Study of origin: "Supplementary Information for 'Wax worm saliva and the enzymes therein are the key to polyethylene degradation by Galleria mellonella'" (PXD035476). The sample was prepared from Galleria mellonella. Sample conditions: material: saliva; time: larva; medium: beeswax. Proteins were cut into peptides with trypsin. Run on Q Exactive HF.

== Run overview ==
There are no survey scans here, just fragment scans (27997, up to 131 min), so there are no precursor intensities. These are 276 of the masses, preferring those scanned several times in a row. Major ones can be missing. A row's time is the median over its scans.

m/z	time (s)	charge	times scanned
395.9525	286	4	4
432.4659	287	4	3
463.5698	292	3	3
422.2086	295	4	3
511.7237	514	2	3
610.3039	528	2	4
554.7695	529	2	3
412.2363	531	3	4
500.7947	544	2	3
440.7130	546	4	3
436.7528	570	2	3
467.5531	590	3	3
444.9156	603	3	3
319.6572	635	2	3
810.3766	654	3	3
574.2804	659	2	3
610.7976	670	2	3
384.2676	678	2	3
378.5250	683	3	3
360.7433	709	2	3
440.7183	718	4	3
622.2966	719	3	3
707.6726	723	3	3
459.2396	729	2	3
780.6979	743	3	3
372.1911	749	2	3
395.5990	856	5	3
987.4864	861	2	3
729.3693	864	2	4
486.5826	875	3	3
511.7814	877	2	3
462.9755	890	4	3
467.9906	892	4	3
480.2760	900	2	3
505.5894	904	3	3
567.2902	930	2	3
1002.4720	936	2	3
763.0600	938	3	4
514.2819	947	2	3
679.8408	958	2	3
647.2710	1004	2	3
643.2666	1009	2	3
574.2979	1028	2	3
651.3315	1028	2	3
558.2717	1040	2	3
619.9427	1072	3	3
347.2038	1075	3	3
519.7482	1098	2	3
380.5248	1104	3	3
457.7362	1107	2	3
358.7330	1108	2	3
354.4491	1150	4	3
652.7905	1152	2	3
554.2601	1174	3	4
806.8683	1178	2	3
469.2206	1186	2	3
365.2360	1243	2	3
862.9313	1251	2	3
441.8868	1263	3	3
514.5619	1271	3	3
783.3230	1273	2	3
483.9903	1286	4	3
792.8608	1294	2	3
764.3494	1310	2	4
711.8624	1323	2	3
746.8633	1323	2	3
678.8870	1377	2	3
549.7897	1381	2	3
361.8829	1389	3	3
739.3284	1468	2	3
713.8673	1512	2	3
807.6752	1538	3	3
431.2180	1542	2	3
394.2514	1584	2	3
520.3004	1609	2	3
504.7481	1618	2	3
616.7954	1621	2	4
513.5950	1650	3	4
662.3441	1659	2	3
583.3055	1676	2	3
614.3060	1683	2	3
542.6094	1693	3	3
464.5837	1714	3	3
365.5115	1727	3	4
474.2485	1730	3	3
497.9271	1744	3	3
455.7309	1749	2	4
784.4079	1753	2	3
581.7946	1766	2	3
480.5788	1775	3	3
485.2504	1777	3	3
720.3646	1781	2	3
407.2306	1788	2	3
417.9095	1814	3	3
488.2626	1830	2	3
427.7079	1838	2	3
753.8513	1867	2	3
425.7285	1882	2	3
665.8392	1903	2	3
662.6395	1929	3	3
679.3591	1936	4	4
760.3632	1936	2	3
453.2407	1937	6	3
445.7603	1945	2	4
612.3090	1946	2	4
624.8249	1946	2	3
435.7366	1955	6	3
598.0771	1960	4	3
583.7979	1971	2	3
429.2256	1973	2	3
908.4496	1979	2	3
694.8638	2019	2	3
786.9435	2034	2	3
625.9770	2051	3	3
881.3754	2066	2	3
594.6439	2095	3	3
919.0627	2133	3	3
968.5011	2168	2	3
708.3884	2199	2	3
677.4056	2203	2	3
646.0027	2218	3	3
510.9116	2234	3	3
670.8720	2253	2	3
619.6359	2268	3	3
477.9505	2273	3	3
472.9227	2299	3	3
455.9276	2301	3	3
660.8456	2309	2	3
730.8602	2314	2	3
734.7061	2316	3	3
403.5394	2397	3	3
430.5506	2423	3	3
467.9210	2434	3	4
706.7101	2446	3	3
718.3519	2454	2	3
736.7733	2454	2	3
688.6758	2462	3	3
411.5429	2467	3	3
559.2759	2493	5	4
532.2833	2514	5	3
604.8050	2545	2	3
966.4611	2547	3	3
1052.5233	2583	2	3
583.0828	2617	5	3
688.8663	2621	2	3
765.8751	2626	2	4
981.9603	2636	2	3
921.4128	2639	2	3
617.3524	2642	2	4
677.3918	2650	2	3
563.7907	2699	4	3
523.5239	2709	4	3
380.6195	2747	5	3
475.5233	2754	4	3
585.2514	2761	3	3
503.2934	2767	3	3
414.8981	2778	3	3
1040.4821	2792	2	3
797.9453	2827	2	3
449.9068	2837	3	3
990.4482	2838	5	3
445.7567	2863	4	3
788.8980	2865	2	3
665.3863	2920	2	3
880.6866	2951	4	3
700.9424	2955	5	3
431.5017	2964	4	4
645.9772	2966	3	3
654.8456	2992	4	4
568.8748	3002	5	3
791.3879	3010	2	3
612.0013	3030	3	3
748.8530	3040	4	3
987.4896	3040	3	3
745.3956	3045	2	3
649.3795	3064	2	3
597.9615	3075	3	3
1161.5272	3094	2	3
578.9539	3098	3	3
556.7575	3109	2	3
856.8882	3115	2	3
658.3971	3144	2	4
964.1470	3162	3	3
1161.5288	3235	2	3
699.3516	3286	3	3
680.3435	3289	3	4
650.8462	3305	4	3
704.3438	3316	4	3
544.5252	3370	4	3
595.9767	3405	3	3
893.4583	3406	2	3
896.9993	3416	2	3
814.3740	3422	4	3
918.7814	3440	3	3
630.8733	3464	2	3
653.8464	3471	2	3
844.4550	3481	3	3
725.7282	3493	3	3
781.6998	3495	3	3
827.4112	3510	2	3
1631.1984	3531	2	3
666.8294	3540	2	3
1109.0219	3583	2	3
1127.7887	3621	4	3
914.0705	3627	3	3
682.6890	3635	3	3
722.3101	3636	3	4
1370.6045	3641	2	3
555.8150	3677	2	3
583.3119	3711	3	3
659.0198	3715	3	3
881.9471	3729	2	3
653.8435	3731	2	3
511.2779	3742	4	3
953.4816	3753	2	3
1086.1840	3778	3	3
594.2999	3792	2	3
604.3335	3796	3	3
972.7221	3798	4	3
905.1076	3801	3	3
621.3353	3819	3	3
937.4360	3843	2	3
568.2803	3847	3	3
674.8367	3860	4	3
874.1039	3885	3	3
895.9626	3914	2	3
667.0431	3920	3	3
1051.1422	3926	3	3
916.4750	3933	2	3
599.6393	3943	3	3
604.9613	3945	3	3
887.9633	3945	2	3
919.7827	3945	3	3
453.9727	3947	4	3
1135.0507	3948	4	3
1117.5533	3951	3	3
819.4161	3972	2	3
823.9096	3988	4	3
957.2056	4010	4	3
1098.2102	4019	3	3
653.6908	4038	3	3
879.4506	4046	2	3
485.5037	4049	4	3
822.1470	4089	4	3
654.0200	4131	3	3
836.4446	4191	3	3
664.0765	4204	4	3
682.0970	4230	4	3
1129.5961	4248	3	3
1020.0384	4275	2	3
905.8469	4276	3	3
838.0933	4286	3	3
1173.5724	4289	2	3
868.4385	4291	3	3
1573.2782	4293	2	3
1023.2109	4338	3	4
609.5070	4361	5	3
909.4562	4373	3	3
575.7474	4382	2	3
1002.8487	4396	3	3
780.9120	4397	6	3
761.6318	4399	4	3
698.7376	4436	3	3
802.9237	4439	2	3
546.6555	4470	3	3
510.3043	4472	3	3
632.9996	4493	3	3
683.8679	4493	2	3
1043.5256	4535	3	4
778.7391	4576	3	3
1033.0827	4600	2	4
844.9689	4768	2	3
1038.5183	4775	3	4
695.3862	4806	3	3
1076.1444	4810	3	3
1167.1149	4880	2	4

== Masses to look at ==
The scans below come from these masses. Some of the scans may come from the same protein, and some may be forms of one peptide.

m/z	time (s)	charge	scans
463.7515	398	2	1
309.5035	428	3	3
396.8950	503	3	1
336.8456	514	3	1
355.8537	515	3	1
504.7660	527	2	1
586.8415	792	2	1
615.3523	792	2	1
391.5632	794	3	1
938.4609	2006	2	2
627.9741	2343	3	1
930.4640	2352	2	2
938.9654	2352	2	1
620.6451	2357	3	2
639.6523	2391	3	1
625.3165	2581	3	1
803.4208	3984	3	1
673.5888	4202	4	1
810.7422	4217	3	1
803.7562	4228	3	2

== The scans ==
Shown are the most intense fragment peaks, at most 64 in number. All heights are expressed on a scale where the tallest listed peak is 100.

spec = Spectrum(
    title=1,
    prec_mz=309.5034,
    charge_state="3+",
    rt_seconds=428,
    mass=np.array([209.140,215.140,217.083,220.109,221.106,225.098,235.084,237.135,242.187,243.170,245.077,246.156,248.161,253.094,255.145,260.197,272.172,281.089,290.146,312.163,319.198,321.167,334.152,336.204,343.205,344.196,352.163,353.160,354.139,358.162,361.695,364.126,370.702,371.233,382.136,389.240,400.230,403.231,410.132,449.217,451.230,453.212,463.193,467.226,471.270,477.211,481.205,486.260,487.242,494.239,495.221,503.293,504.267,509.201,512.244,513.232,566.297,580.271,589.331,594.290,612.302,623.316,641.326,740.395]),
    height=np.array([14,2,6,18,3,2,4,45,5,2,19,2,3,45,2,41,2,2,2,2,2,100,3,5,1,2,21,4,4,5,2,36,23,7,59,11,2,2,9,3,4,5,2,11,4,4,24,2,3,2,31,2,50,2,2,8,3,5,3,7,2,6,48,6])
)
Plausible peptides:
- SVVHDELK	secure, 99%
From: Basic juvenile hormone-suppressible protein 1 (LOC113509921, A0A6J1WF64)
Ions assigned:
* 209.140 = int(VH-CO)
* 217.083 = int(DE-CO)
* 225.098 = int(HD-CO)
* 237.135 = int(VH)
* 242.187 = y2-H2O
* 243.170 = y2-NH3
* 245.077 = int(DE)
* 253.094 = int(HD)
* 260.197 = y2
* 312.163 = y5-H2O²⁺
* 321.167 = y5²⁺
* 336.204 = int(VVH)
* 352.163 = int(VHD)
* 358.162 = int(DEL)
* 361.695 = y6-H2O²⁺
* 364.126 = int(HDE-H2O)
* 370.702 = y6²⁺
* 371.233 = y3-H2O
* 382.136 = int(HDE)
* 389.240 = y3
* 451.230 = int(VVHD)
* 481.205 = int(VHDE)
* 486.260 = y4-H2O
* 487.242 = y4-NH3
* 495.221 = int(HDEL)
* 504.267 = y4
* 623.316 = y5-H2O
* 641.326 = y5
* 740.395 = y6

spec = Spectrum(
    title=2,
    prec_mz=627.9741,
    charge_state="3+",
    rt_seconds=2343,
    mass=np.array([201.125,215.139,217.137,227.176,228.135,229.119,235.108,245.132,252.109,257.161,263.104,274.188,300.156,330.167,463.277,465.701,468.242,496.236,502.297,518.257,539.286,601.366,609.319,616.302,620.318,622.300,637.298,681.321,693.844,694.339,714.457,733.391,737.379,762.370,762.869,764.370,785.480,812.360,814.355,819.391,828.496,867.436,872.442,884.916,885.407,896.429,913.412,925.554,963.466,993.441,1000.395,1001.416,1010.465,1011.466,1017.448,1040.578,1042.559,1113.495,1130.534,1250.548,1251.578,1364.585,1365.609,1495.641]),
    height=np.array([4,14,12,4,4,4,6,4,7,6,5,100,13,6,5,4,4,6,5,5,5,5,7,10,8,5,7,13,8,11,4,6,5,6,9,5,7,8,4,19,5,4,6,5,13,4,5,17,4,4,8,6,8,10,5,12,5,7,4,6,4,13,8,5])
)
Plausible peptides: unidentified

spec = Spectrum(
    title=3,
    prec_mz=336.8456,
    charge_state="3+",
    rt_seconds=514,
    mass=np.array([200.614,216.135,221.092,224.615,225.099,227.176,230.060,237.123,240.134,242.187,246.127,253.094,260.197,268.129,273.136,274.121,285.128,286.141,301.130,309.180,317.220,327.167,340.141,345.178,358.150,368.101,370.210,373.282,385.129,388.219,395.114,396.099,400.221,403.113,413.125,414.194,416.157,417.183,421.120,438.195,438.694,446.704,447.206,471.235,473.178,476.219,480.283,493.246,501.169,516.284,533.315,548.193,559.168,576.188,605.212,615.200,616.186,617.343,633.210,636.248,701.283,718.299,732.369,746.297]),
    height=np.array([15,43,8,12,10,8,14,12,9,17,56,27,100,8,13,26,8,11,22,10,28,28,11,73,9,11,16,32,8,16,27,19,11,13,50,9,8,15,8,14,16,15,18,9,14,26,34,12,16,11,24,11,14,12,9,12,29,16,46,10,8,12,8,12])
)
Plausible peptides:
- SKEMC[Carbamidomethyl]ILK	secure, 99%
From: Basic juvenile hormone-suppressible protein 1 (LOC113509921, A0A6J1WF64)
Ions assigned:
* 216.135 = b2
* 242.187 = y2-H2O
* 260.197 = y2
* 327.167 = b3-H2O
* 345.178 = b3
* 373.282 = y3
* 403.113 = int(EMC[Carbamidomethyl]-H2O)
* 421.120 = int(EMC[Carbamidomethyl])
* 476.219 = b4
* 516.284 = y4-NH3
* 533.315 = y4
* 636.248 = b5
Further peaks fit a co-eluting peptide: LC[Carbamidomethyl]DHYGIK, 3+, precursor 335.83. Ions: b2 274.121, y3 317.220, y4 480.283, y5 617.343, y6 732.369, b6 746.297

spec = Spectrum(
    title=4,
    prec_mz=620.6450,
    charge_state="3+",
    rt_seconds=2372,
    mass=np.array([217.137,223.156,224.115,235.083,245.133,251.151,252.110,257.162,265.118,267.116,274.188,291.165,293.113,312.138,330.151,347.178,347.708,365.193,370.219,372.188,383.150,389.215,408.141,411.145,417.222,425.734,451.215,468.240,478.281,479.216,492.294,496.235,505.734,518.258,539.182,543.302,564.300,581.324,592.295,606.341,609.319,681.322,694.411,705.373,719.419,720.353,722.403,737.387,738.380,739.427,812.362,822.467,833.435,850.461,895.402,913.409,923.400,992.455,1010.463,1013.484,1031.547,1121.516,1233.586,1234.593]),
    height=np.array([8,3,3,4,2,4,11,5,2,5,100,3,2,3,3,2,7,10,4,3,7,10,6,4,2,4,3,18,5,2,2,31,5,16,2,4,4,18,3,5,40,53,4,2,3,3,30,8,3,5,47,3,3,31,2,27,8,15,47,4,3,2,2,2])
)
Plausible peptides:
- LMNHILQPTMYEDVR	secure, 99%
From: Basic juvenile hormone-suppressible protein 1 (LOC113509921, A0A6J1WF64)
Ions assigned:
* 217.137 = a2
* 223.156 = int(HI-CO)
* 224.115 = int(NH-CO)
* 245.133 = b2
* 251.151 = int(HI)
* 252.110 = int(NH)
* 257.162 = y2-NH3
* 265.118 = int(YE-CO)
* 274.188 = y2
* 293.113 = int(YE)
* 312.138 = int(PTM-H2O)
* 330.151 = int(PTM)
* 365.193 = int(NHI)
* 372.188 = y3-NH3
* 383.150 = int(MNH)
* 389.215 = y3
* 408.141 = int(YED)
* 417.222 = b7-NH3²⁺
* 425.734 = b7²⁺
* 468.240 = a4
* 478.281 = int(NHIL)
* 492.294 = int(HILQ)
* 496.235 = b4
* 505.734 = y8²⁺
* 518.258 = y4
* 539.182 = int(MYED)
* 581.324 = a5
* 592.295 = b5-NH3
* 609.319 = b5
* 681.322 = y5
* 694.411 = a6
* 705.373 = b6-NH3
* 722.403 = b6
* 812.362 = y6
* 822.467 = a7
* 833.435 = b7-NH3
* 850.461 = b7
* 895.402 = y7-H2O
* 913.409 = y7
* 992.455 = y8-H2O
* 1010.463 = y8
* 1233.586 = y10-H2O
* 1234.593 = y10-H2O iso1

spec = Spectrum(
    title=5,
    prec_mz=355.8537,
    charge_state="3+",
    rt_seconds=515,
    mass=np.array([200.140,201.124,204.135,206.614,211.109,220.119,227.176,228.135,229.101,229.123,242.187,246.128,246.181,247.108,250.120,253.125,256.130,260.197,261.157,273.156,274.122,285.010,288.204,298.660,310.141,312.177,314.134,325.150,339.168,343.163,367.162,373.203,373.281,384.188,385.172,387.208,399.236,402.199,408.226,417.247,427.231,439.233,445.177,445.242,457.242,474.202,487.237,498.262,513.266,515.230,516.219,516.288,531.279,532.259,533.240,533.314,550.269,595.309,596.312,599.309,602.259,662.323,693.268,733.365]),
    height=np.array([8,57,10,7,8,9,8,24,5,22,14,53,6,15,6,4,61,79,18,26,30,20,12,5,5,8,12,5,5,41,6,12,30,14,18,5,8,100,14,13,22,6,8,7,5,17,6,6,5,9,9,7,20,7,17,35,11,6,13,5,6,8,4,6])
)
Plausible peptides:
- SK[Carbamidomethyl]EMC[Carbamidomethyl]ILK	uncertain, 40%
- [Carbamidomethyl]-SKEMC[Carbamidomethyl]ILK	outside chance, 30%
The site of the modification is ambiguous.
From: Basic juvenile hormone-suppressible protein 1 (LOC113509921, A0A6J1WF64), if the peptide is right
Ions assigned for the first candidate:
* 242.187 = y2-H2O
* 256.130 = b2-NH3
* 260.197 = y2
* 273.156 = b2
* 373.281 = y3
* 384.188 = b3-H2O
* 385.172 = b3-NH3
* 387.208 = int(C[Carbamidomethyl]IL)
* 402.199 = b3
* 515.230 = b4-H2O
* 516.219 = b4-NH3
* 516.288 = y4-NH3
* 533.240 = b4
* 533.314 = y4
* 693.268 = b5

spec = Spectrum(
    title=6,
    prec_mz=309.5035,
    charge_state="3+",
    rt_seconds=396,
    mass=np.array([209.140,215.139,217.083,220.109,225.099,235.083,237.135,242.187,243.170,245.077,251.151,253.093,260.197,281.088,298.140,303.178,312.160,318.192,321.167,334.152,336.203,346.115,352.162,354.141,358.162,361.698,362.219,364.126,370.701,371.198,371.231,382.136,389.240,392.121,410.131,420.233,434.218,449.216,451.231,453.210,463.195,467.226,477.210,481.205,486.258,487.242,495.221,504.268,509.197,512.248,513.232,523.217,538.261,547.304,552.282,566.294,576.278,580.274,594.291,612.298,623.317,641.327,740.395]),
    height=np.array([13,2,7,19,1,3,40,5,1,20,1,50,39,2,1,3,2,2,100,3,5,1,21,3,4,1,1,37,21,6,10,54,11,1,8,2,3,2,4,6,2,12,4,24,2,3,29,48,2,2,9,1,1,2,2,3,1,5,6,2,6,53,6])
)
The same precursor as scan 1. The peaks in common include that scan's y2, y3, y4, y5, y5²⁺, y6 and y6²⁺.
Plausible peptides:
- SVVHDELK	secure, 99%
From: Basic juvenile hormone-suppressible protein 1 (LOC113509921, A0A6J1WF64)
Ions assigned:
* 209.140 = int(VH-CO)
* 217.083 = int(DE-CO)
* 225.099 = int(HD-CO)
* 237.135 = int(VH)
* 242.187 = y2-H2O
* 243.170 = y2-NH3
* 245.077 = int(DE)
* 253.093 = int(HD)
* 260.197 = y2
* 312.160 = y5-H2O²⁺
* 321.167 = y5²⁺
* 336.203 = int(VVH)
* 352.162 = int(VHD)
* 358.162 = int(DEL)
* 361.698 = y6-H2O²⁺
* 364.126 = int(HDE-H2O)
* 370.701 = y6²⁺
* 371.231 = y3-H2O
* 382.136 = int(HDE)
* 389.240 = y3
* 420.233 = y7²⁺
* 451.231 = int(VVHD)
* 481.205 = int(VHDE)
* 486.258 = y4-H2O
* 487.242 = y4-NH3
* 495.221 = int(HDEL)
* 504.268 = y4
* 538.261 = b5
* 623.317 = y5-H2O
* 641.327 = y5
* 740.395 = y6

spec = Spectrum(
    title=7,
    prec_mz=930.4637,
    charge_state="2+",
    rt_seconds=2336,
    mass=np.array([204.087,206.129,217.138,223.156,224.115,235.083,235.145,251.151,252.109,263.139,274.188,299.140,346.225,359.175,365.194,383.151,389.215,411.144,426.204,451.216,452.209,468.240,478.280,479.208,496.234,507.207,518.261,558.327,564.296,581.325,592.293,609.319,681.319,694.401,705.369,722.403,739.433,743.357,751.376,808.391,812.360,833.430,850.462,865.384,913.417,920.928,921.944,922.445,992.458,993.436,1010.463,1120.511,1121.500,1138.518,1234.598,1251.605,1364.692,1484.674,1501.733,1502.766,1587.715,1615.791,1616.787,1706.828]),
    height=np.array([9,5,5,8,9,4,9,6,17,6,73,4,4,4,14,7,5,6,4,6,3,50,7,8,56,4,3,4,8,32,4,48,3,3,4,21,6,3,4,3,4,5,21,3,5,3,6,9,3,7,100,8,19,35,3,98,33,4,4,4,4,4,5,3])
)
Same neutral mass as scan 4, at another charge. Recurring here: scan 4's b7, y2, y3, y4, y5, y6, y7 and y8.
Plausible peptides:
- LMNHILQPTMYEDVR	secure, 99%
From: Basic juvenile hormone-suppressible protein 1 (LOC113509921, A0A6J1WF64)
Ions assigned:
* 217.138 = a2
* 223.156 = int(HI-CO)
* 224.115 = int(NH-CO)
* 251.151 = int(HI)
* 252.109 = int(NH)
* 274.188 = y2
* 359.175 = b3
* 365.194 = int(NHI)
* 383.151 = int(MNH)
* 389.215 = y3
* 468.240 = a4
* 478.280 = int(NHIL)
* 479.208 = b4-NH3
* 496.234 = b4
* 507.207 = int(YEDV)
* 518.261 = y4
* 581.325 = a5
* 592.293 = b5-NH3
* 609.319 = b5
* 681.319 = y5
* 705.369 = b6-NH3
* 722.403 = b6
* 751.376 = y12²⁺
* 808.391 = y13²⁺
* 812.360 = y6
* 833.430 = b7-NH3
* 850.462 = b7
* 913.417 = y7
* 921.944 = parent-NH3²⁺
* 922.445 = parent-NH3²⁺ iso1
* 992.458 = y8-H2O
* 993.436 = y8-NH3
* 1010.463 = y8
* 1120.511 = y9-H2O
* 1121.500 = y9-NH3
* 1138.518 = y9
* 1251.605 = y10
* 1364.692 = y11
* 1615.791 = y13
* 1616.787 = y13 iso1

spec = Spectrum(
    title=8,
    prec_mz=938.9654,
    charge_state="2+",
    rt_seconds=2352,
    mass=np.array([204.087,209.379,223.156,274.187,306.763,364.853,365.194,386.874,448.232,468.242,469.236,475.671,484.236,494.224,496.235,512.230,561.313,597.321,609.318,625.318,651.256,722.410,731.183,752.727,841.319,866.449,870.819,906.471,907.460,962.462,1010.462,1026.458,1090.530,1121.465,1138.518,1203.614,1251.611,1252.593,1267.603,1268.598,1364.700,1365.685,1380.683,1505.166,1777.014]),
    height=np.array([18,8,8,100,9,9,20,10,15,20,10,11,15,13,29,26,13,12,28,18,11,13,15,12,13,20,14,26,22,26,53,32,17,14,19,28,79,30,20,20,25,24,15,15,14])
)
Plausible peptides:
- LM[Oxidation]NHILQPTMYEDVR via the M+1 peak	probable, 85%
From: Basic juvenile hormone-suppressible protein 1 (LOC113509921, A0A6J1WF64)
Ions assigned:
* 274.187 = y2
* 365.194 = int(NHI)
* 448.232 = b4-CH4SO
* 484.236 = a4
* 494.224 = b4-H2O
* 512.230 = b4
* 561.313 = b5-CH4SO
* 597.321 = a5
* 625.318 = b5
* 866.449 = b7
* 1010.462 = y8
* 1138.518 = y9
* 1251.611 = y10
* 1364.700 = y11

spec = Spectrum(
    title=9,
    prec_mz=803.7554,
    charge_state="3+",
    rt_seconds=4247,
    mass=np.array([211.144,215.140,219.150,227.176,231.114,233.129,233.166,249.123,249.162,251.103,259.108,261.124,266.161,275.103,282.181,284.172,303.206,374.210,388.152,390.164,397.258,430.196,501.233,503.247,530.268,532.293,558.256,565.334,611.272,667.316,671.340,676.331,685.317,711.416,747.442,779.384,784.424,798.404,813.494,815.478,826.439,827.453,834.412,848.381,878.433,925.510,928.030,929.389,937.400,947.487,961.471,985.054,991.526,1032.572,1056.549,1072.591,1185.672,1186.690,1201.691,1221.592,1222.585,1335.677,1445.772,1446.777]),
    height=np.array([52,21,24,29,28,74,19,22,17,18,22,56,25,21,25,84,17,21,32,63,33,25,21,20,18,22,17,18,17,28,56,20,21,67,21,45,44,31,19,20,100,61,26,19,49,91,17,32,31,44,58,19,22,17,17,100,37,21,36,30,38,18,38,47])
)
Plausible peptides:
- IPAPYEIYPYLFDDSNILHK via the M+1 peak	probable, 90%
From: a variant or close relative of Basic juvenile hormone-suppressible protein 1 (LOC113509921, A0A6J1WF64)
Ions assigned:
* 211.144 = b2
* 266.161 = y2-H2O
* 282.181 = b3
* 284.172 = y2
* 374.210 = int(IYP)
* 390.164 = int(PYE)
* 397.258 = y3
* 430.196 = int(DSNI)
* 503.247 = int(PYEI)
* 558.256 = int(PAPYE)
* 671.340 = b6
* 711.416 = y6
* 784.424 = b7
* 826.439 = y7
* 947.487 = b8

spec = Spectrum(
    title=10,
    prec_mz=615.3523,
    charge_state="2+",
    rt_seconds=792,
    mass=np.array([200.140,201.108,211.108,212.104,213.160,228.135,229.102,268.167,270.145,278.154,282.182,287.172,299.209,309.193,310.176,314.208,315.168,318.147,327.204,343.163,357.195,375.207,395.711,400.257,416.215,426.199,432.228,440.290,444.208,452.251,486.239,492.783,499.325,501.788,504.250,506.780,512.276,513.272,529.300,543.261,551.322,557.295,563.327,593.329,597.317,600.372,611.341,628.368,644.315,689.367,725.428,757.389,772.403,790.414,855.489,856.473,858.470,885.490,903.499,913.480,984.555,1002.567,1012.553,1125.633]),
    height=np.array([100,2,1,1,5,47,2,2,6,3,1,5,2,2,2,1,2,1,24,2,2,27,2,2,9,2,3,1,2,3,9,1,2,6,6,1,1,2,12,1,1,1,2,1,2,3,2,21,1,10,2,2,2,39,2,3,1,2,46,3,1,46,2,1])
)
Plausible peptides:
- NIVITK[Carbamidomethyl]EPMK	favoured, 75%
From: Basic juvenile hormone-suppressible protein 1 (LOC113509921, A0A6J1WF64), if the peptide is right
Ions assigned:
* 200.140 = a2
* 201.108 = int(PM-CO)
* 211.108 = b2-NH3
* 213.160 = int(IV)
* 228.135 = b2
* 229.102 = int(PM)
* 278.154 = y2
* 287.172 = int(TK[Carbamidomethyl])
* 299.209 = a3
* 309.193 = b3-H2O
* 310.176 = b3-NH3
* 314.208 = int(VIT)
* 315.168 = int(K[Carbamidomethyl]E)
* 327.204 = b3
* 357.195 = y3-H2O
* 375.207 = y3
* 395.711 = y6²⁺
* 400.257 = int(ITK[Carbamidomethyl])
* 416.215 = int(TK[Carbamidomethyl]E)
* 440.290 = b4
* 452.251 = y7²⁺
* 486.239 = y4-H2O
* 492.783 = y8-H2O²⁺
* 499.325 = int(VITK[Carbamidomethyl])
* 501.788 = y8²⁺
* 504.250 = y4
* 529.300 = int(ITK[Carbamidomethyl]E)
* 543.261 = int(K[Carbamidomethyl]EPM)
* 689.367 = y5
* 772.403 = y6-H2O
* 790.414 = y6
* 855.489 = b7
* 885.490 = y7-H2O
* 903.499 = y7
* 984.555 = y8-H2O
* 1002.567 = y8

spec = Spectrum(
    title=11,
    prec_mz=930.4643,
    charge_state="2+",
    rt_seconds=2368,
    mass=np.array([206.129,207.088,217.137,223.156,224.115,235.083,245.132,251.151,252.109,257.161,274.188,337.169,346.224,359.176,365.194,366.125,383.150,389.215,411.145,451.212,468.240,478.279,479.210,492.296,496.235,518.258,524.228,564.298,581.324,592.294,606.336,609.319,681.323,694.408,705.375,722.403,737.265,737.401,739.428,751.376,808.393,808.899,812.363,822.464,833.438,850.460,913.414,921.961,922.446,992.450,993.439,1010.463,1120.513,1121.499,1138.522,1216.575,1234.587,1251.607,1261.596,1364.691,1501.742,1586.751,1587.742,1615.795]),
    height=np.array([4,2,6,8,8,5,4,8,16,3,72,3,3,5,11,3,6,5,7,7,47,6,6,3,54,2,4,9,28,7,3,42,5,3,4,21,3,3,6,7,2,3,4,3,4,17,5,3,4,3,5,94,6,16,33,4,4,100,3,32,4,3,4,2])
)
Same neutral mass as scan 4, at another charge and at about the same time. The peaks in common include that scan's b7, y2, y3, y4, y5, y6, y7 and y8.
Plausible peptides:
- LMNHILQPTMYEDVR	secure, 99%
From: Basic juvenile hormone-suppressible protein 1 (LOC113509921, A0A6J1WF64)
Ions assigned:
* 217.137 = a2
* 223.156 = int(HI-CO)
* 224.115 = int(NH-CO)
* 245.132 = b2
* 251.151 = int(HI)
* 252.109 = int(NH)
* 257.161 = y2-NH3
* 274.188 = y2
* 359.176 = b3
* 365.194 = int(NHI)
* 383.150 = int(MNH)
* 389.215 = y3
* 468.240 = a4
* 478.279 = int(NHIL)
* 479.210 = b4-NH3
* 492.296 = int(HILQ)
* 496.235 = b4
* 518.258 = y4
* 581.324 = a5
* 592.294 = b5-NH3
* 609.319 = b5
* 681.323 = y5
* 694.408 = a6
* 705.375 = b6-NH3
* 722.403 = b6
* 751.376 = y12²⁺
* 808.393 = y13²⁺
* 808.899 = y13²⁺ iso1
* 812.363 = y6
* 822.464 = a7
* 833.438 = b7-NH3
* 850.460 = b7
* 913.414 = y7
* 992.450 = y8-H2O
* 993.439 = y8-NH3
* 1010.463 = y8
* 1120.513 = y9-H2O
* 1121.499 = y9-NH3
* 1138.522 = y9
* 1234.587 = y10-NH3
* 1251.607 = y10
* 1364.691 = y11
* 1501.742 = y12
* 1586.751 = b13
* 1587.742 = b13 iso1
* 1615.795 = y13

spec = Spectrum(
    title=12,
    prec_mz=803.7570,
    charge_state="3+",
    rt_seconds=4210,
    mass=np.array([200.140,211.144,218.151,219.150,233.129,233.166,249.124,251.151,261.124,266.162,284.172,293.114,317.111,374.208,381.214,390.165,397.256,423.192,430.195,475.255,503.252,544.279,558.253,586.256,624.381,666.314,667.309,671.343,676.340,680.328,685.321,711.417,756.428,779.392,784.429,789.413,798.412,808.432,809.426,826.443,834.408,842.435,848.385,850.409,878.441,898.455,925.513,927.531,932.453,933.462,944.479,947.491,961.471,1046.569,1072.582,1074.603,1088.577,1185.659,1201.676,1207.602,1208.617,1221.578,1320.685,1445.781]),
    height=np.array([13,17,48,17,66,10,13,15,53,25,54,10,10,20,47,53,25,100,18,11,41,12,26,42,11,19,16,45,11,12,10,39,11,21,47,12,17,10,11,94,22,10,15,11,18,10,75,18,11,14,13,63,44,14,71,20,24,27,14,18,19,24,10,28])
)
Plausible peptides:
- IPAPYEIYPYLFDDSNILHK via the M+1 peak	probable, 90%
From: a variant or close relative of Basic juvenile hormone-suppressible protein 1 (LOC113509921, A0A6J1WF64)
Ions assigned:
* 211.144 = b2
* 266.162 = y2-H2O
* 284.172 = y2
* 317.111 = int(DSN)
* 374.208 = int(IYP)
* 390.165 = int(PYE)
* 397.256 = y3
* 430.195 = int(DSNI)
* 503.252 = int(PYEI)
* 558.253 = int(PAPYE)
* 624.381 = y5
* 666.314 = int(PYEIY)
* 671.343 = b6
* 711.417 = y6
* 756.428 = a7
* 784.429 = b7
* 808.432 = y7-H2O
* 809.426 = y7-NH3
* 826.443 = y7
* 947.491 = b8
* 1207.602 = b10
* 1320.685 = b11

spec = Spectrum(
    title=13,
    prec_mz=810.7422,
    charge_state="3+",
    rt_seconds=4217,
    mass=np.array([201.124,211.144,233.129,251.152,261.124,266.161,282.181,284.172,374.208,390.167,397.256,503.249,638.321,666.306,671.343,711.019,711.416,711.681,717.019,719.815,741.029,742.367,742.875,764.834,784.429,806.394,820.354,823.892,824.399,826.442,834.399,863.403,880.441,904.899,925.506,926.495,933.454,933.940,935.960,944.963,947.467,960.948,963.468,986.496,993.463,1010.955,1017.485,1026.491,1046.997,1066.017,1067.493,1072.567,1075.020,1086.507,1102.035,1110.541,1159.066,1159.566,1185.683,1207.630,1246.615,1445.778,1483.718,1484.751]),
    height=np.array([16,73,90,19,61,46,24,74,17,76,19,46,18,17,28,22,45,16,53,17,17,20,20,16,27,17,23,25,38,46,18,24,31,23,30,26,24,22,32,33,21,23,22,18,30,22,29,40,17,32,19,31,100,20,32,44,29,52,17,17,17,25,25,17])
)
Plausible peptides:
- IPAPYEIYPYLFDDSNILHK, carrying a sodium ion in place of a proton (+21.982 Da) at an undetermined site	probable, 90%
From: a variant or close relative of Basic juvenile hormone-suppressible protein 1 (LOC113509921, A0A6J1WF64)
Ions assigned:
* 211.144 = b2
* 233.129 = int(PY-CO)
* 251.152 = int(LH)
* 261.124 = int(PY)
* 266.161 = y2-H2O
* 282.181 = b3
* 284.172 = y2
* 374.208 = int(IYP)
* 390.167 = int(PYE)
* 397.256 = y3
* 503.249 = int(PYEI)
* 671.343 = b6
* 711.416 = y6
* 717.019 = y17³⁺
* 742.367 = y12²⁺
* 742.875 = y12²⁺ iso1
* 784.429 = b7
* 823.892 = y13²⁺
* 824.399 = y13²⁺ iso1
* 826.442 = y7
* 880.441 = y14²⁺
* 935.960 = y15-H2O²⁺
* 944.963 = y15²⁺
* 1017.485 = y16-H2O²⁺
* 1026.491 = y16²⁺
* 1066.017 = y17-H2O²⁺
* 1075.020 = y17²⁺
* 1102.035 = y18-NH3²⁺
* 1159.066 = y19²⁺
* 1159.566 = y19²⁺ iso1
* 1483.718 = y12

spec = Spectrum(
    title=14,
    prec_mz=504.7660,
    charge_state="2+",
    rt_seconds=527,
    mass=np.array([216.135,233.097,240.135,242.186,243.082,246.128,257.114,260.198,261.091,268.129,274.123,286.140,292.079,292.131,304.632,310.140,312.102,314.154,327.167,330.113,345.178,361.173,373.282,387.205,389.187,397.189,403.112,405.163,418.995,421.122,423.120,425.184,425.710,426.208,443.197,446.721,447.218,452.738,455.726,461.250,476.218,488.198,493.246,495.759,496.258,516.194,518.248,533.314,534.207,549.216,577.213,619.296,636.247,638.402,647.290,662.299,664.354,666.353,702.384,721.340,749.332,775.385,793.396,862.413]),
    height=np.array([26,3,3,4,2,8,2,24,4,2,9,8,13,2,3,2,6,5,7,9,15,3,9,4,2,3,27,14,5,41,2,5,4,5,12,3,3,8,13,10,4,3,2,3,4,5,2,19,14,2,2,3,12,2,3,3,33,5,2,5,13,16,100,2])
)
Same neutral mass as scan 3, in a different charge state and at about the same time. The peaks in common include that scan's b2, b3, b4, b5, y2, y3 and y4.
Plausible peptides:
- SKEMC[Carbamidomethyl]ILK	secure, 99%
From: Basic juvenile hormone-suppressible protein 1 (LOC113509921, A0A6J1WF64)
Ions assigned:
* 216.135 = b2
* 233.097 = int(EM-CO)
* 242.186 = y2-H2O
* 243.082 = int(EM-H2O)
* 246.128 = int(C[Carbamidomethyl]I-CO)
* 260.198 = y2
* 261.091 = int(EM)
* 274.123 = int(C[Carbamidomethyl]I)
* 292.079 = int(MC[Carbamidomethyl])
* 327.167 = b3-H2O
* 345.178 = b3
* 373.282 = y3
* 387.205 = int(C[Carbamidomethyl]IL)
* 389.187 = int(KEM)
* 403.112 = int(EMC[Carbamidomethyl]-H2O)
* 405.163 = int(MC[Carbamidomethyl]I)
* 421.122 = int(EMC[Carbamidomethyl])
* 452.738 = y7-NH3²⁺
* 461.250 = y7²⁺
* 476.218 = b4
* 495.759 = parent-H2O²⁺
* 518.248 = int(MC[Carbamidomethyl]IL)
* 533.314 = y4
* 534.207 = int(EMC[Carbamidomethyl]I)
* 549.216 = int(KEMC[Carbamidomethyl])
* 636.247 = b5
* 664.354 = y5
* 721.340 = a6
* 749.332 = b6
* 775.385 = y6-H2O
* 793.396 = y6
* 862.413 = b7

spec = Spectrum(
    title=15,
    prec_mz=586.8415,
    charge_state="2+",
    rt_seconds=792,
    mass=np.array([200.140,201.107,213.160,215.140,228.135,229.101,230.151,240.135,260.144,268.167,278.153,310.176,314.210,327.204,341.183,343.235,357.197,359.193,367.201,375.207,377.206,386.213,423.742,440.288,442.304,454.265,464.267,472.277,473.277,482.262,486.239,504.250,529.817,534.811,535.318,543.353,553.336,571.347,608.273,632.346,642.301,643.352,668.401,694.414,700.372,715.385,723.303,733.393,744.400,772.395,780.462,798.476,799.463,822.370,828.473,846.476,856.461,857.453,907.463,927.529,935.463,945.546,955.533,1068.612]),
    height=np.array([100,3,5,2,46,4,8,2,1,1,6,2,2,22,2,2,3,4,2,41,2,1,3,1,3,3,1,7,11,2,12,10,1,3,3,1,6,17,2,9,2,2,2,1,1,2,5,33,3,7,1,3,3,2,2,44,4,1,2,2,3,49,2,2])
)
Plausible peptides:
- NIVITKEPMK	secure, 99%
From: Basic juvenile hormone-suppressible protein 1 (LOC113509921, A0A6J1WF64)
Ions assigned:
* 200.140 = a2
* 201.107 = int(PM-CO)
* 213.160 = int(IV)
* 215.140 = int(IT)
* 228.135 = b2
* 229.101 = int(PM)
* 230.151 = int(TK)
* 260.144 = y2-H2O
* 278.153 = y2
* 310.176 = b3-NH3
* 314.210 = int(VIT)
* 327.204 = b3
* 341.183 = int(TKE-H2O)
* 343.235 = int(ITK)
* 357.197 = y3-H2O
* 359.193 = int(TKE)
* 367.201 = y6²⁺
* 375.207 = y3
* 423.742 = y7²⁺
* 440.288 = b4
* 442.304 = int(VITK)
* 464.267 = y8-H2O²⁺
* 472.277 = int(ITKE)
* 473.277 = y8²⁺
* 486.239 = y4-H2O
* 504.250 = y4
* 529.817 = y9²⁺
* 632.346 = y5
* 715.385 = y6-H2O
* 733.393 = y6
* 780.462 = b7-H2O
* 798.476 = b7
* 828.473 = y7-H2O
* 846.476 = y7
* 927.529 = y8-H2O
* 945.546 = y8
Further peaks fit a co-eluting peptide: RTQLSGEYVNC[Carbamidomethyl]ATEK, 3+, precursor 585.95. Ions: y3 377.206, b3 386.213, y5 608.273, b6 643.352, b7 772.395, b8 935.463

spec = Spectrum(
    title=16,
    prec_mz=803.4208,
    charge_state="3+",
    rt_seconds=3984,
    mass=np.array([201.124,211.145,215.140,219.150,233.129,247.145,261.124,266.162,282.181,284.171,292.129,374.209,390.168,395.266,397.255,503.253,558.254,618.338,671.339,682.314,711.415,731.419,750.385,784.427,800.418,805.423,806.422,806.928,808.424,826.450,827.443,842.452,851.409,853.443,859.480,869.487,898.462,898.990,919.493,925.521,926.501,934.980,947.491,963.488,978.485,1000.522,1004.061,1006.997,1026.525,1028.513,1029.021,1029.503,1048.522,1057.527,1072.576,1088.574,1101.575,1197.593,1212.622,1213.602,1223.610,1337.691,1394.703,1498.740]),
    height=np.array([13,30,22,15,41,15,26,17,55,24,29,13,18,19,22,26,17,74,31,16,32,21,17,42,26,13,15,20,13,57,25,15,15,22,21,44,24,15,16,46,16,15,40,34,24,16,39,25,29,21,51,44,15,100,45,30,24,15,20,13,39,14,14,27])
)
Against scan 13, the neutral mass is about 21.96 Da lighter. Shared peaks include scan 13's b2, b3, b6, b7, y2, y3, y6 and y7.
Plausible peptides:
- IPAPYEIYPYLFDDSNILHK	probable, 90%
From: a variant or close relative of Basic juvenile hormone-suppressible protein 1 (LOC113509921, A0A6J1WF64)
Ions assigned:
* 211.145 = b2
* 266.162 = y2-H2O
* 282.181 = b3
* 284.171 = y2
* 374.209 = int(IYP)
* 390.168 = int(PYE)
* 397.255 = y3
* 503.253 = int(PYEI)
* 558.254 = int(PAPYE)
* 671.339 = b6
* 711.415 = y6
* 784.427 = b7
* 808.424 = y7-H2O
* 826.450 = y7
* 919.493 = a8
* 947.491 = b8
* 1006.997 = y16-NH3²⁺
* 1026.525 = b9-H2O

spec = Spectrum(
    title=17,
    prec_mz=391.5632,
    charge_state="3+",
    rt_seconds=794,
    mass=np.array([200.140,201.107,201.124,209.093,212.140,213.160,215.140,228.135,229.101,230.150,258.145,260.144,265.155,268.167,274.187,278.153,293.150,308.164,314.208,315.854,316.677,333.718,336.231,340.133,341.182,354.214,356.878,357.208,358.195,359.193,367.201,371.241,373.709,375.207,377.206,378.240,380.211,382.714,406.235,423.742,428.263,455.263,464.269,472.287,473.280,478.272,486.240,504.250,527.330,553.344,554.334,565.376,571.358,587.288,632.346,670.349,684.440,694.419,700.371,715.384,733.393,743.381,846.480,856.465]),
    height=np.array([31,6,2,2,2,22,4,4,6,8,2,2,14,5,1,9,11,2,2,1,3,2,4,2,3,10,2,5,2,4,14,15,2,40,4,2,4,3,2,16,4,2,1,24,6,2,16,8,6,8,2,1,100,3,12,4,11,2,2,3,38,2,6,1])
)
Same neutral mass as scan 15, at another charge and at about the same time. The peaks in common include scan 15's y3, y4, y5, y6, y6²⁺, y7, y7²⁺ and y8²⁺.
Plausible peptides:
- NIVITKEPMK	secure, 99%
From: Basic juvenile hormone-suppressible protein 1 (LOC113509921, A0A6J1WF64)
Ions assigned:
* 200.140 = a2
* 228.135 = b2
* 260.144 = y2-H2O
* 278.153 = y2
* 308.164 = y5-NH3²⁺
* 314.208 = int(VIT)
* 315.854 = y8³⁺
* 316.677 = y5²⁺
* 341.182 = int(TKE-H2O)
* 358.195 = y6-H2O²⁺
* 359.193 = int(TKE)
* 367.201 = y6²⁺
* 375.207 = y3
* 423.742 = y7²⁺
* 464.269 = y8-H2O²⁺
* 473.280 = y8²⁺
* 486.240 = y4-H2O
* 504.250 = y4
* 632.346 = y5
* 715.384 = y6-H2O
* 733.393 = y6
* 846.480 = y7

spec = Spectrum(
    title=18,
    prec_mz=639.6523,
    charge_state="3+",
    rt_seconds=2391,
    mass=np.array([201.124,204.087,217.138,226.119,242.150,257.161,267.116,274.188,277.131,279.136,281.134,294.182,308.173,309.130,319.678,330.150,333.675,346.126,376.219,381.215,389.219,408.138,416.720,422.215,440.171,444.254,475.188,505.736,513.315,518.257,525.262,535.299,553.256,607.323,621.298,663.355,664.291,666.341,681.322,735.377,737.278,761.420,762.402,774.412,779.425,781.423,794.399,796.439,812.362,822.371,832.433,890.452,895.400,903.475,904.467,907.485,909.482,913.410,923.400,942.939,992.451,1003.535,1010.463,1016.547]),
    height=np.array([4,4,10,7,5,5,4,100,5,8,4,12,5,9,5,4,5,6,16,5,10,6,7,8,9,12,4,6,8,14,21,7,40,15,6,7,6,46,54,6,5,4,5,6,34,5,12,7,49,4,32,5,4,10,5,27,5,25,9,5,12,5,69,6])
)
Plausible peptides:
- [Carbamidomethyl]-LMNHILQPTMYEDVR	uncertain, 40%
- LMNH[Carbamidomethyl]ILQPTMYEDVR	outside chance, 25%
- LM[Carbamidomethyl]NHILQPTMYEDVR	outside chance, 10%
The site of the modification is ambiguous.
From: Basic juvenile hormone-suppressible protein 1 (LOC113509921, A0A6J1WF64), if the peptide is right
Ions assigned for the first candidate:
* 226.119 = int(QP)
* 242.150 = int(LQ)
* 257.161 = y2-NH3
* 274.188 = y2
* 277.131 = b4²⁺
* 330.150 = int(PTM)
* 333.675 = b5²⁺
* 389.219 = y3
* 408.138 = int(YED)
* 505.736 = y8²⁺
* 518.257 = y4
* 525.262 = a4
* 553.256 = b4
* 664.291 = y5-NH3
* 666.341 = b5
* 681.322 = y5
* 737.278 = int(PTMYED)
* 761.420 = b6-H2O
* 762.402 = b6-NH3
* 779.425 = b6
* 812.362 = y6
* 890.452 = b7-NH3
* 895.400 = y7-H2O
* 907.485 = b7
* 913.410 = y7
* 992.451 = y8-H2O
* 1010.463 = y8

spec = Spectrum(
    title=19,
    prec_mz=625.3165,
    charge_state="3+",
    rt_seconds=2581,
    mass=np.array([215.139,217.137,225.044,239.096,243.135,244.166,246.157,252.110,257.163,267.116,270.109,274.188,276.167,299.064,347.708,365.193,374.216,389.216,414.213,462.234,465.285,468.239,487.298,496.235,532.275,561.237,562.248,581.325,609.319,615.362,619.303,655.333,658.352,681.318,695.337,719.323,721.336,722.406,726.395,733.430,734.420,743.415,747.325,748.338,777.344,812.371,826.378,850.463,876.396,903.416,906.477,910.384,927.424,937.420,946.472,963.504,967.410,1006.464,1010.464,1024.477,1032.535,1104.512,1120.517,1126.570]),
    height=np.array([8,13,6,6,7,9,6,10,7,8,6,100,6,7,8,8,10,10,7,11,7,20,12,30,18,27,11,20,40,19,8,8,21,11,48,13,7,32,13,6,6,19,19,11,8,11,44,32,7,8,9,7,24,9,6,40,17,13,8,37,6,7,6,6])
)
Relative to scan 11, the neutral mass is about 14.01 Da heavier. Recurring here: scan 11's b4, b5, b6, b7, y2 and y3. Moved by the same mass: scan 11's y4 to 532.275, y5 to 695.337, y6 to 826.378, y7 to 927.424, y8 to 1024.477.
Plausible peptides:
- LMNHILQPTMYE[Methyl]DVR	probable, 85%
From: Basic juvenile hormone-suppressible protein 1 (LOC113509921, A0A6J1WF64)
Ions assigned:
* 217.137 = a2
* 252.110 = int(NH)
* 257.163 = y2-NH3
* 274.188 = y2
* 365.193 = int(NHI)
* 389.216 = y3
* 468.239 = a4
* 496.235 = b4
* 532.275 = y4
* 581.325 = a5
* 609.319 = b5
* 695.337 = y5
* 722.406 = b6
* 826.378 = y6
* 850.463 = b7
* 927.424 = y7
* 1006.464 = y8-H2O
* 1024.477 = y8

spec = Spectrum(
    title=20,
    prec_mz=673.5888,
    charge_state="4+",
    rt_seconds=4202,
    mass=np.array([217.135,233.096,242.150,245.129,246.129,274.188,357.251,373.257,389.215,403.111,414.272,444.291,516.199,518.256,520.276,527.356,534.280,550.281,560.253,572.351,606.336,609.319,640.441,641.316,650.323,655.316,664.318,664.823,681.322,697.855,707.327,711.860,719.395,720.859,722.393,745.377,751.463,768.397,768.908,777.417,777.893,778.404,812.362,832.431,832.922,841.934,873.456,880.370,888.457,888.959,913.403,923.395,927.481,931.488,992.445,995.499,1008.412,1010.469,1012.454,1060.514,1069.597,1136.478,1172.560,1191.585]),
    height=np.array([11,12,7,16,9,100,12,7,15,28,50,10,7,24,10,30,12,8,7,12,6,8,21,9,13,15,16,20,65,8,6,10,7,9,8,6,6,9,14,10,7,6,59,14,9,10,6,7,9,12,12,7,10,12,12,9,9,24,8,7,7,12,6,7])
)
Compared with scan 11, this peptide measures about 831.41 Da heavier. Recurring here: scan 11's y2, y3, y4, y5, y6, y7 and y8.
Plausible peptides:
- EMC[Carbamidomethyl]ILK[Carbamidomethyl]LMNHILQPTMYEDVR	favoured, 65%
- EMC[Carbamidomethyl]ILKLM[Carbamidomethyl]NHILQPTMYEDVR	outside chance, 5%
The site of the modification is ambiguous.
From: Basic juvenile hormone-suppressible protein 1 (LOC113509921, A0A6J1WF64), if the peptide is right
Ions assigned for the first candidate:
* 233.096 = a2
* 242.150 = int(LQ)
* 274.188 = y2
* 389.215 = y3
* 403.111 = b3-H2O
* 516.199 = b4-H2O
* 518.256 = y4
* 655.316 = b10-H2O²⁺
* 664.318 = b10²⁺
* 664.823 = b10²⁺ iso1
* 681.322 = y5
* 711.860 = b11-H2O²⁺
* 720.859 = b11²⁺
* 768.397 = b12-H2O²⁺
* 777.417 = b12²⁺
* 812.362 = y6
* 832.431 = b13-H2O²⁺
* 832.922 = b13-NH3²⁺
* 913.403 = y7
* 927.481 = b7-H2O
* 931.488 = b15-H2O²⁺
* 992.445 = y8-H2O
* 1010.469 = y8
* 1172.560 = b9-H2O

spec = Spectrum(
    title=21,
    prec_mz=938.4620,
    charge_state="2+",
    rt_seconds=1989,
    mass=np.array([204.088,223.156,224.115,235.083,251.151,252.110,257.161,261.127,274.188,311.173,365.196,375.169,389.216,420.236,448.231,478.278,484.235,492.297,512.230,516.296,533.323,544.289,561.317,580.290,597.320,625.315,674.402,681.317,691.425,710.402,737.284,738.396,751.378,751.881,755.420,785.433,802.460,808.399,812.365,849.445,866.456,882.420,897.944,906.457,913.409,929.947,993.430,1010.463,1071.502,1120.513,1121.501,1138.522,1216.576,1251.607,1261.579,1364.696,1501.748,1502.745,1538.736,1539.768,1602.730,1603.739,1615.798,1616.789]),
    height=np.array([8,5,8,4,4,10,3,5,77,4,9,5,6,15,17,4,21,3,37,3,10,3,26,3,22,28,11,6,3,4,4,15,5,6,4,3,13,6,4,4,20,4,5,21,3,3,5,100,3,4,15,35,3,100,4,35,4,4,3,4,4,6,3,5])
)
Compared with scan 11, the neutral mass is about 16.00 Da heavier. Recurring here: that scan's y8, y9, y10, y11, y12, y12²⁺, y13 and y13²⁺. Moved by the same mass: scan 11's b2 to 261.127, b3 to 375.169, b4 to 512.230, b5 to 625.315, b6 to 738.396.
Plausible peptides:
- LM[Oxidation]NHILQPTMYEDVR	secure, 99%
From: Basic juvenile hormone-suppressible protein 1 (LOC113509921, A0A6J1WF64)
Ions assigned:
* 223.156 = int(HI-CO)
* 224.115 = int(NH-CO)
* 251.151 = int(HI)
* 252.110 = int(NH)
* 257.161 = y2-NH3
* 261.127 = b2
* 274.188 = y2
* 311.173 = b3-CH4SO
* 365.196 = int(NHI)
* 375.169 = b3
* 389.216 = y3
* 448.231 = b4-CH4SO
* 478.278 = int(NHIL)
* 484.235 = a4
* 492.297 = int(HILQ)
* 512.230 = b4
* 561.317 = b5-CH4SO
* 597.320 = a5
* 625.315 = b5
* 674.402 = b6-CH4SO
* 681.317 = y5
* 710.402 = a6
* 737.284 = int(PTMYED)
* 738.396 = b6
* 751.378 = y12²⁺
* 751.881 = y12²⁺ iso1
* 802.460 = b7-CH4SO
* 808.399 = y13²⁺
* 812.365 = y6
* 866.456 = b7
* 906.457 = parent-CH4SO²⁺
* 913.409 = y7
* 929.947 = parent-NH3²⁺
* 993.430 = y8-NH3
* 1010.463 = y8
* 1120.513 = y9-H2O
* 1121.501 = y9-NH3
* 1138.522 = y9
* 1251.607 = y10
* 1364.696 = y11
* 1501.748 = y12
* 1502.745 = y12 iso1
* 1538.736 = b13-CH4SO
* 1602.730 = b13
* 1603.739 = b13 iso1
* 1615.798 = y13
* 1616.789 = y13 iso1

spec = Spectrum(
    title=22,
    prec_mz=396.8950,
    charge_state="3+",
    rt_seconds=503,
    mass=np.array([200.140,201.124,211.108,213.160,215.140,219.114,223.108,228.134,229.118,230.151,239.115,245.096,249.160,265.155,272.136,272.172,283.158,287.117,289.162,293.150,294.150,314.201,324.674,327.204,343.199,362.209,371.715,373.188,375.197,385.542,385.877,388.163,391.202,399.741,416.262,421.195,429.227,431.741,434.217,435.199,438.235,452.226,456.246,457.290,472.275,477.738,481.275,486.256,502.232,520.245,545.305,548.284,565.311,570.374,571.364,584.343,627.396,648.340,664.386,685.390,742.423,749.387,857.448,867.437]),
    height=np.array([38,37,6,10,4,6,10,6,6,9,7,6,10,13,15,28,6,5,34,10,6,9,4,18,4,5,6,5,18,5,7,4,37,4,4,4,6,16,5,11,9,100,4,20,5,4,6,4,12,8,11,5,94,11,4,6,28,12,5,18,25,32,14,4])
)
Against scan 15, the neutral mass is about 15.99 Da heavier. The peaks in common include that scan's b2 and b3. Moved by the same mass: scan 15's y2 to 294.150, y3 to 391.202, y4 to 520.245, y5 to 648.340, y6 to 749.387.
Plausible peptides:
- NIVITKEPM[Oxidation]K	secure, 99%
From: Basic juvenile hormone-suppressible protein 1 (LOC113509921, A0A6J1WF64)
Ions assigned:
* 200.140 = a2
* 211.108 = b2-NH3
* 228.134 = b2
* 230.151 = y2-CH4SO
* 294.150 = y2
* 324.674 = y5²⁺
* 327.204 = b3
* 343.199 = y6-CH4SO²⁺
* 375.197 = y6²⁺
* 391.202 = y3
* 399.741 = b7²⁺
* 431.741 = y7²⁺
* 456.246 = y4-CH4SO
* 472.275 = int(ITKE)
* 481.275 = y8²⁺
* 502.232 = y4-H2O
* 520.245 = y4
* 584.343 = y5-CH4SO
* 648.340 = y5
* 685.390 = y6-CH4SO
* 749.387 = y6

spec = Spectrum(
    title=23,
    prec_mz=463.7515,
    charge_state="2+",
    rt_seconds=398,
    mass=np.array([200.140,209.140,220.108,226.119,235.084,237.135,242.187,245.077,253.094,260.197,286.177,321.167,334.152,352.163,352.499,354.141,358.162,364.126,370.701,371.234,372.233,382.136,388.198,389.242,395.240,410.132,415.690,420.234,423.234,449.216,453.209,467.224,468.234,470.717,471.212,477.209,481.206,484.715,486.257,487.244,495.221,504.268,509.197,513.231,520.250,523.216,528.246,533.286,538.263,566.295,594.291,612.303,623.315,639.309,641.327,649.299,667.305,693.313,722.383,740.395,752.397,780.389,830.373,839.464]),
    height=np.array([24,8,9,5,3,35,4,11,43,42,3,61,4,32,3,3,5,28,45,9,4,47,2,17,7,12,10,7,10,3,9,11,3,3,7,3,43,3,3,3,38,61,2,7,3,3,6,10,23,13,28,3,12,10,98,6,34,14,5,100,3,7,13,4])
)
The same neutral mass as scan 1, at another charge. The peaks in common include scan 1's y2, y3, y4, y5, y5²⁺, y6 and y6²⁺.
Plausible peptides:
- SVVHDELK	secure, 99%
From: Basic juvenile hormone-suppressible protein 1 (LOC113509921, A0A6J1WF64)
Ions assigned:
* 209.140 = int(VH-CO)
* 237.135 = int(VH)
* 242.187 = y2-H2O
* 245.077 = int(DE)
* 253.094 = int(HD)
* 260.197 = y2
* 286.177 = b3
* 321.167 = y5²⁺
* 352.163 = int(VHD)
* 358.162 = int(DEL)
* 364.126 = int(HDE-H2O)
* 370.701 = y6²⁺
* 371.234 = y3-H2O
* 382.136 = int(HDE)
* 389.242 = y3
* 395.240 = a4
* 420.234 = y7²⁺
* 423.234 = b4
* 481.206 = int(VHDE)
* 486.257 = y4-H2O
* 487.244 = y4-NH3
* 495.221 = int(HDEL)
* 504.268 = y4
* 520.250 = b5-H2O
* 538.263 = b5
* 623.315 = y5-H2O
* 639.309 = a6
* 641.327 = y5
* 649.299 = b6-H2O
* 667.305 = b6
* 722.383 = y6-H2O
* 740.395 = y6
* 752.397 = a7
* 780.389 = b7
* 839.464 = y7

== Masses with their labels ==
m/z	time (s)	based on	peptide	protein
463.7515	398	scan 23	SVVHDELK	Basic juvenile hormone-suppressible protein 1 (A0A6J1WF64)
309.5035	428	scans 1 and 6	SVVHDELK	Basic juvenile hormone-suppressible protein 1 (A0A6J1WF64)
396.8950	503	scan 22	NIVITKEPM[Oxidation]K	Basic juvenile hormone-suppressible protein 1 (A0A6J1WF64)
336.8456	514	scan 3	SKEMC[Carbamidomethyl]ILK	Basic juvenile hormone-suppressible protein 1 (A0A6J1WF64)
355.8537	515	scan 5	SK[Carbamidomethyl]EMC[Carbamidomethyl]ILK (only a guess)	Basic juvenile hormone-suppressible protein 1 (A0A6J1WF64), if the peptide is right
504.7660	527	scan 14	SKEMC[Carbamidomethyl]ILK	Basic juvenile hormone-suppressible protein 1 (A0A6J1WF64)
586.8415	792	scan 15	NIVITKEPMK	Basic juvenile hormone-suppressible protein 1 (A0A6J1WF64)
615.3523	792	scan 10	NIVITK[Carbamidomethyl]EPMK (uncertain)	Basic juvenile hormone-suppressible protein 1 (A0A6J1WF64), if the peptide is right
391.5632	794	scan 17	NIVITKEPMK	Basic juvenile hormone-suppressible protein 1 (A0A6J1WF64)
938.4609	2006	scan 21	LM[Oxidation]NHILQPTMYEDVR	Basic juvenile hormone-suppressible protein 1 (A0A6J1WF64)
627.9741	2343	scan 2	unknown	-
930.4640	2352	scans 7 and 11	LMNHILQPTMYEDVR	Basic juvenile hormone-suppressible protein 1 (A0A6J1WF64)
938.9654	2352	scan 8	LM[Oxidation]NHILQPTMYEDVR via the M+1 peak	Basic juvenile hormone-suppressible protein 1 (A0A6J1WF64)
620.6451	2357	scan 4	LMNHILQPTMYEDVR	Basic juvenile hormone-suppressible protein 1 (A0A6J1WF64)
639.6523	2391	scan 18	[Carbamidomethyl]-LMNHILQPTMYEDVR (only a guess)	Basic juvenile hormone-suppressible protein 1 (A0A6J1WF64), if the peptide is right
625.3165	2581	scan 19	LMNHILQPTMYE[Methyl]DVR	Basic juvenile hormone-suppressible protein 1 (A0A6J1WF64)
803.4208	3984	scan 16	IPAPYEIYPYLFDDSNILHK	a variant or close relative of Basic juvenile hormone-suppressible protein 1 (A0A6J1WF64)
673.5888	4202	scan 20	EMC[Carbamidomethyl]ILK[Carbamidomethyl]LMNHILQPTMYEDVR (uncertain)	Basic juvenile hormone-suppressible protein 1 (A0A6J1WF64), if the peptide is right
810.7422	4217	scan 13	IPAPYEIYPYLFDDSNILHK with a sodium ion in place of a proton (+21.982 Da) (unlocalised)	a variant or close relative of Basic juvenile hormone-suppressible protein 1 (A0A6J1WF64)
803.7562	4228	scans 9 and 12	IPAPYEIYPYLFDDSNILHK via the M+1 peak	a variant or close relative of Basic juvenile hormone-suppressible protein 1 (A0A6J1WF64)

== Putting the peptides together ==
- Scans 1, 3, 4, 6, 7, 8, 9, 11, 12, 13, 14, 15, 16, 17, 19, 21, 22 and 23: 5 peptides of Basic juvenile hormone-suppressible protein 1 (LOC113509921, A0A6J1WF64) or of its close relatives. Scans 5, 10, 18 and 20 may belong here too.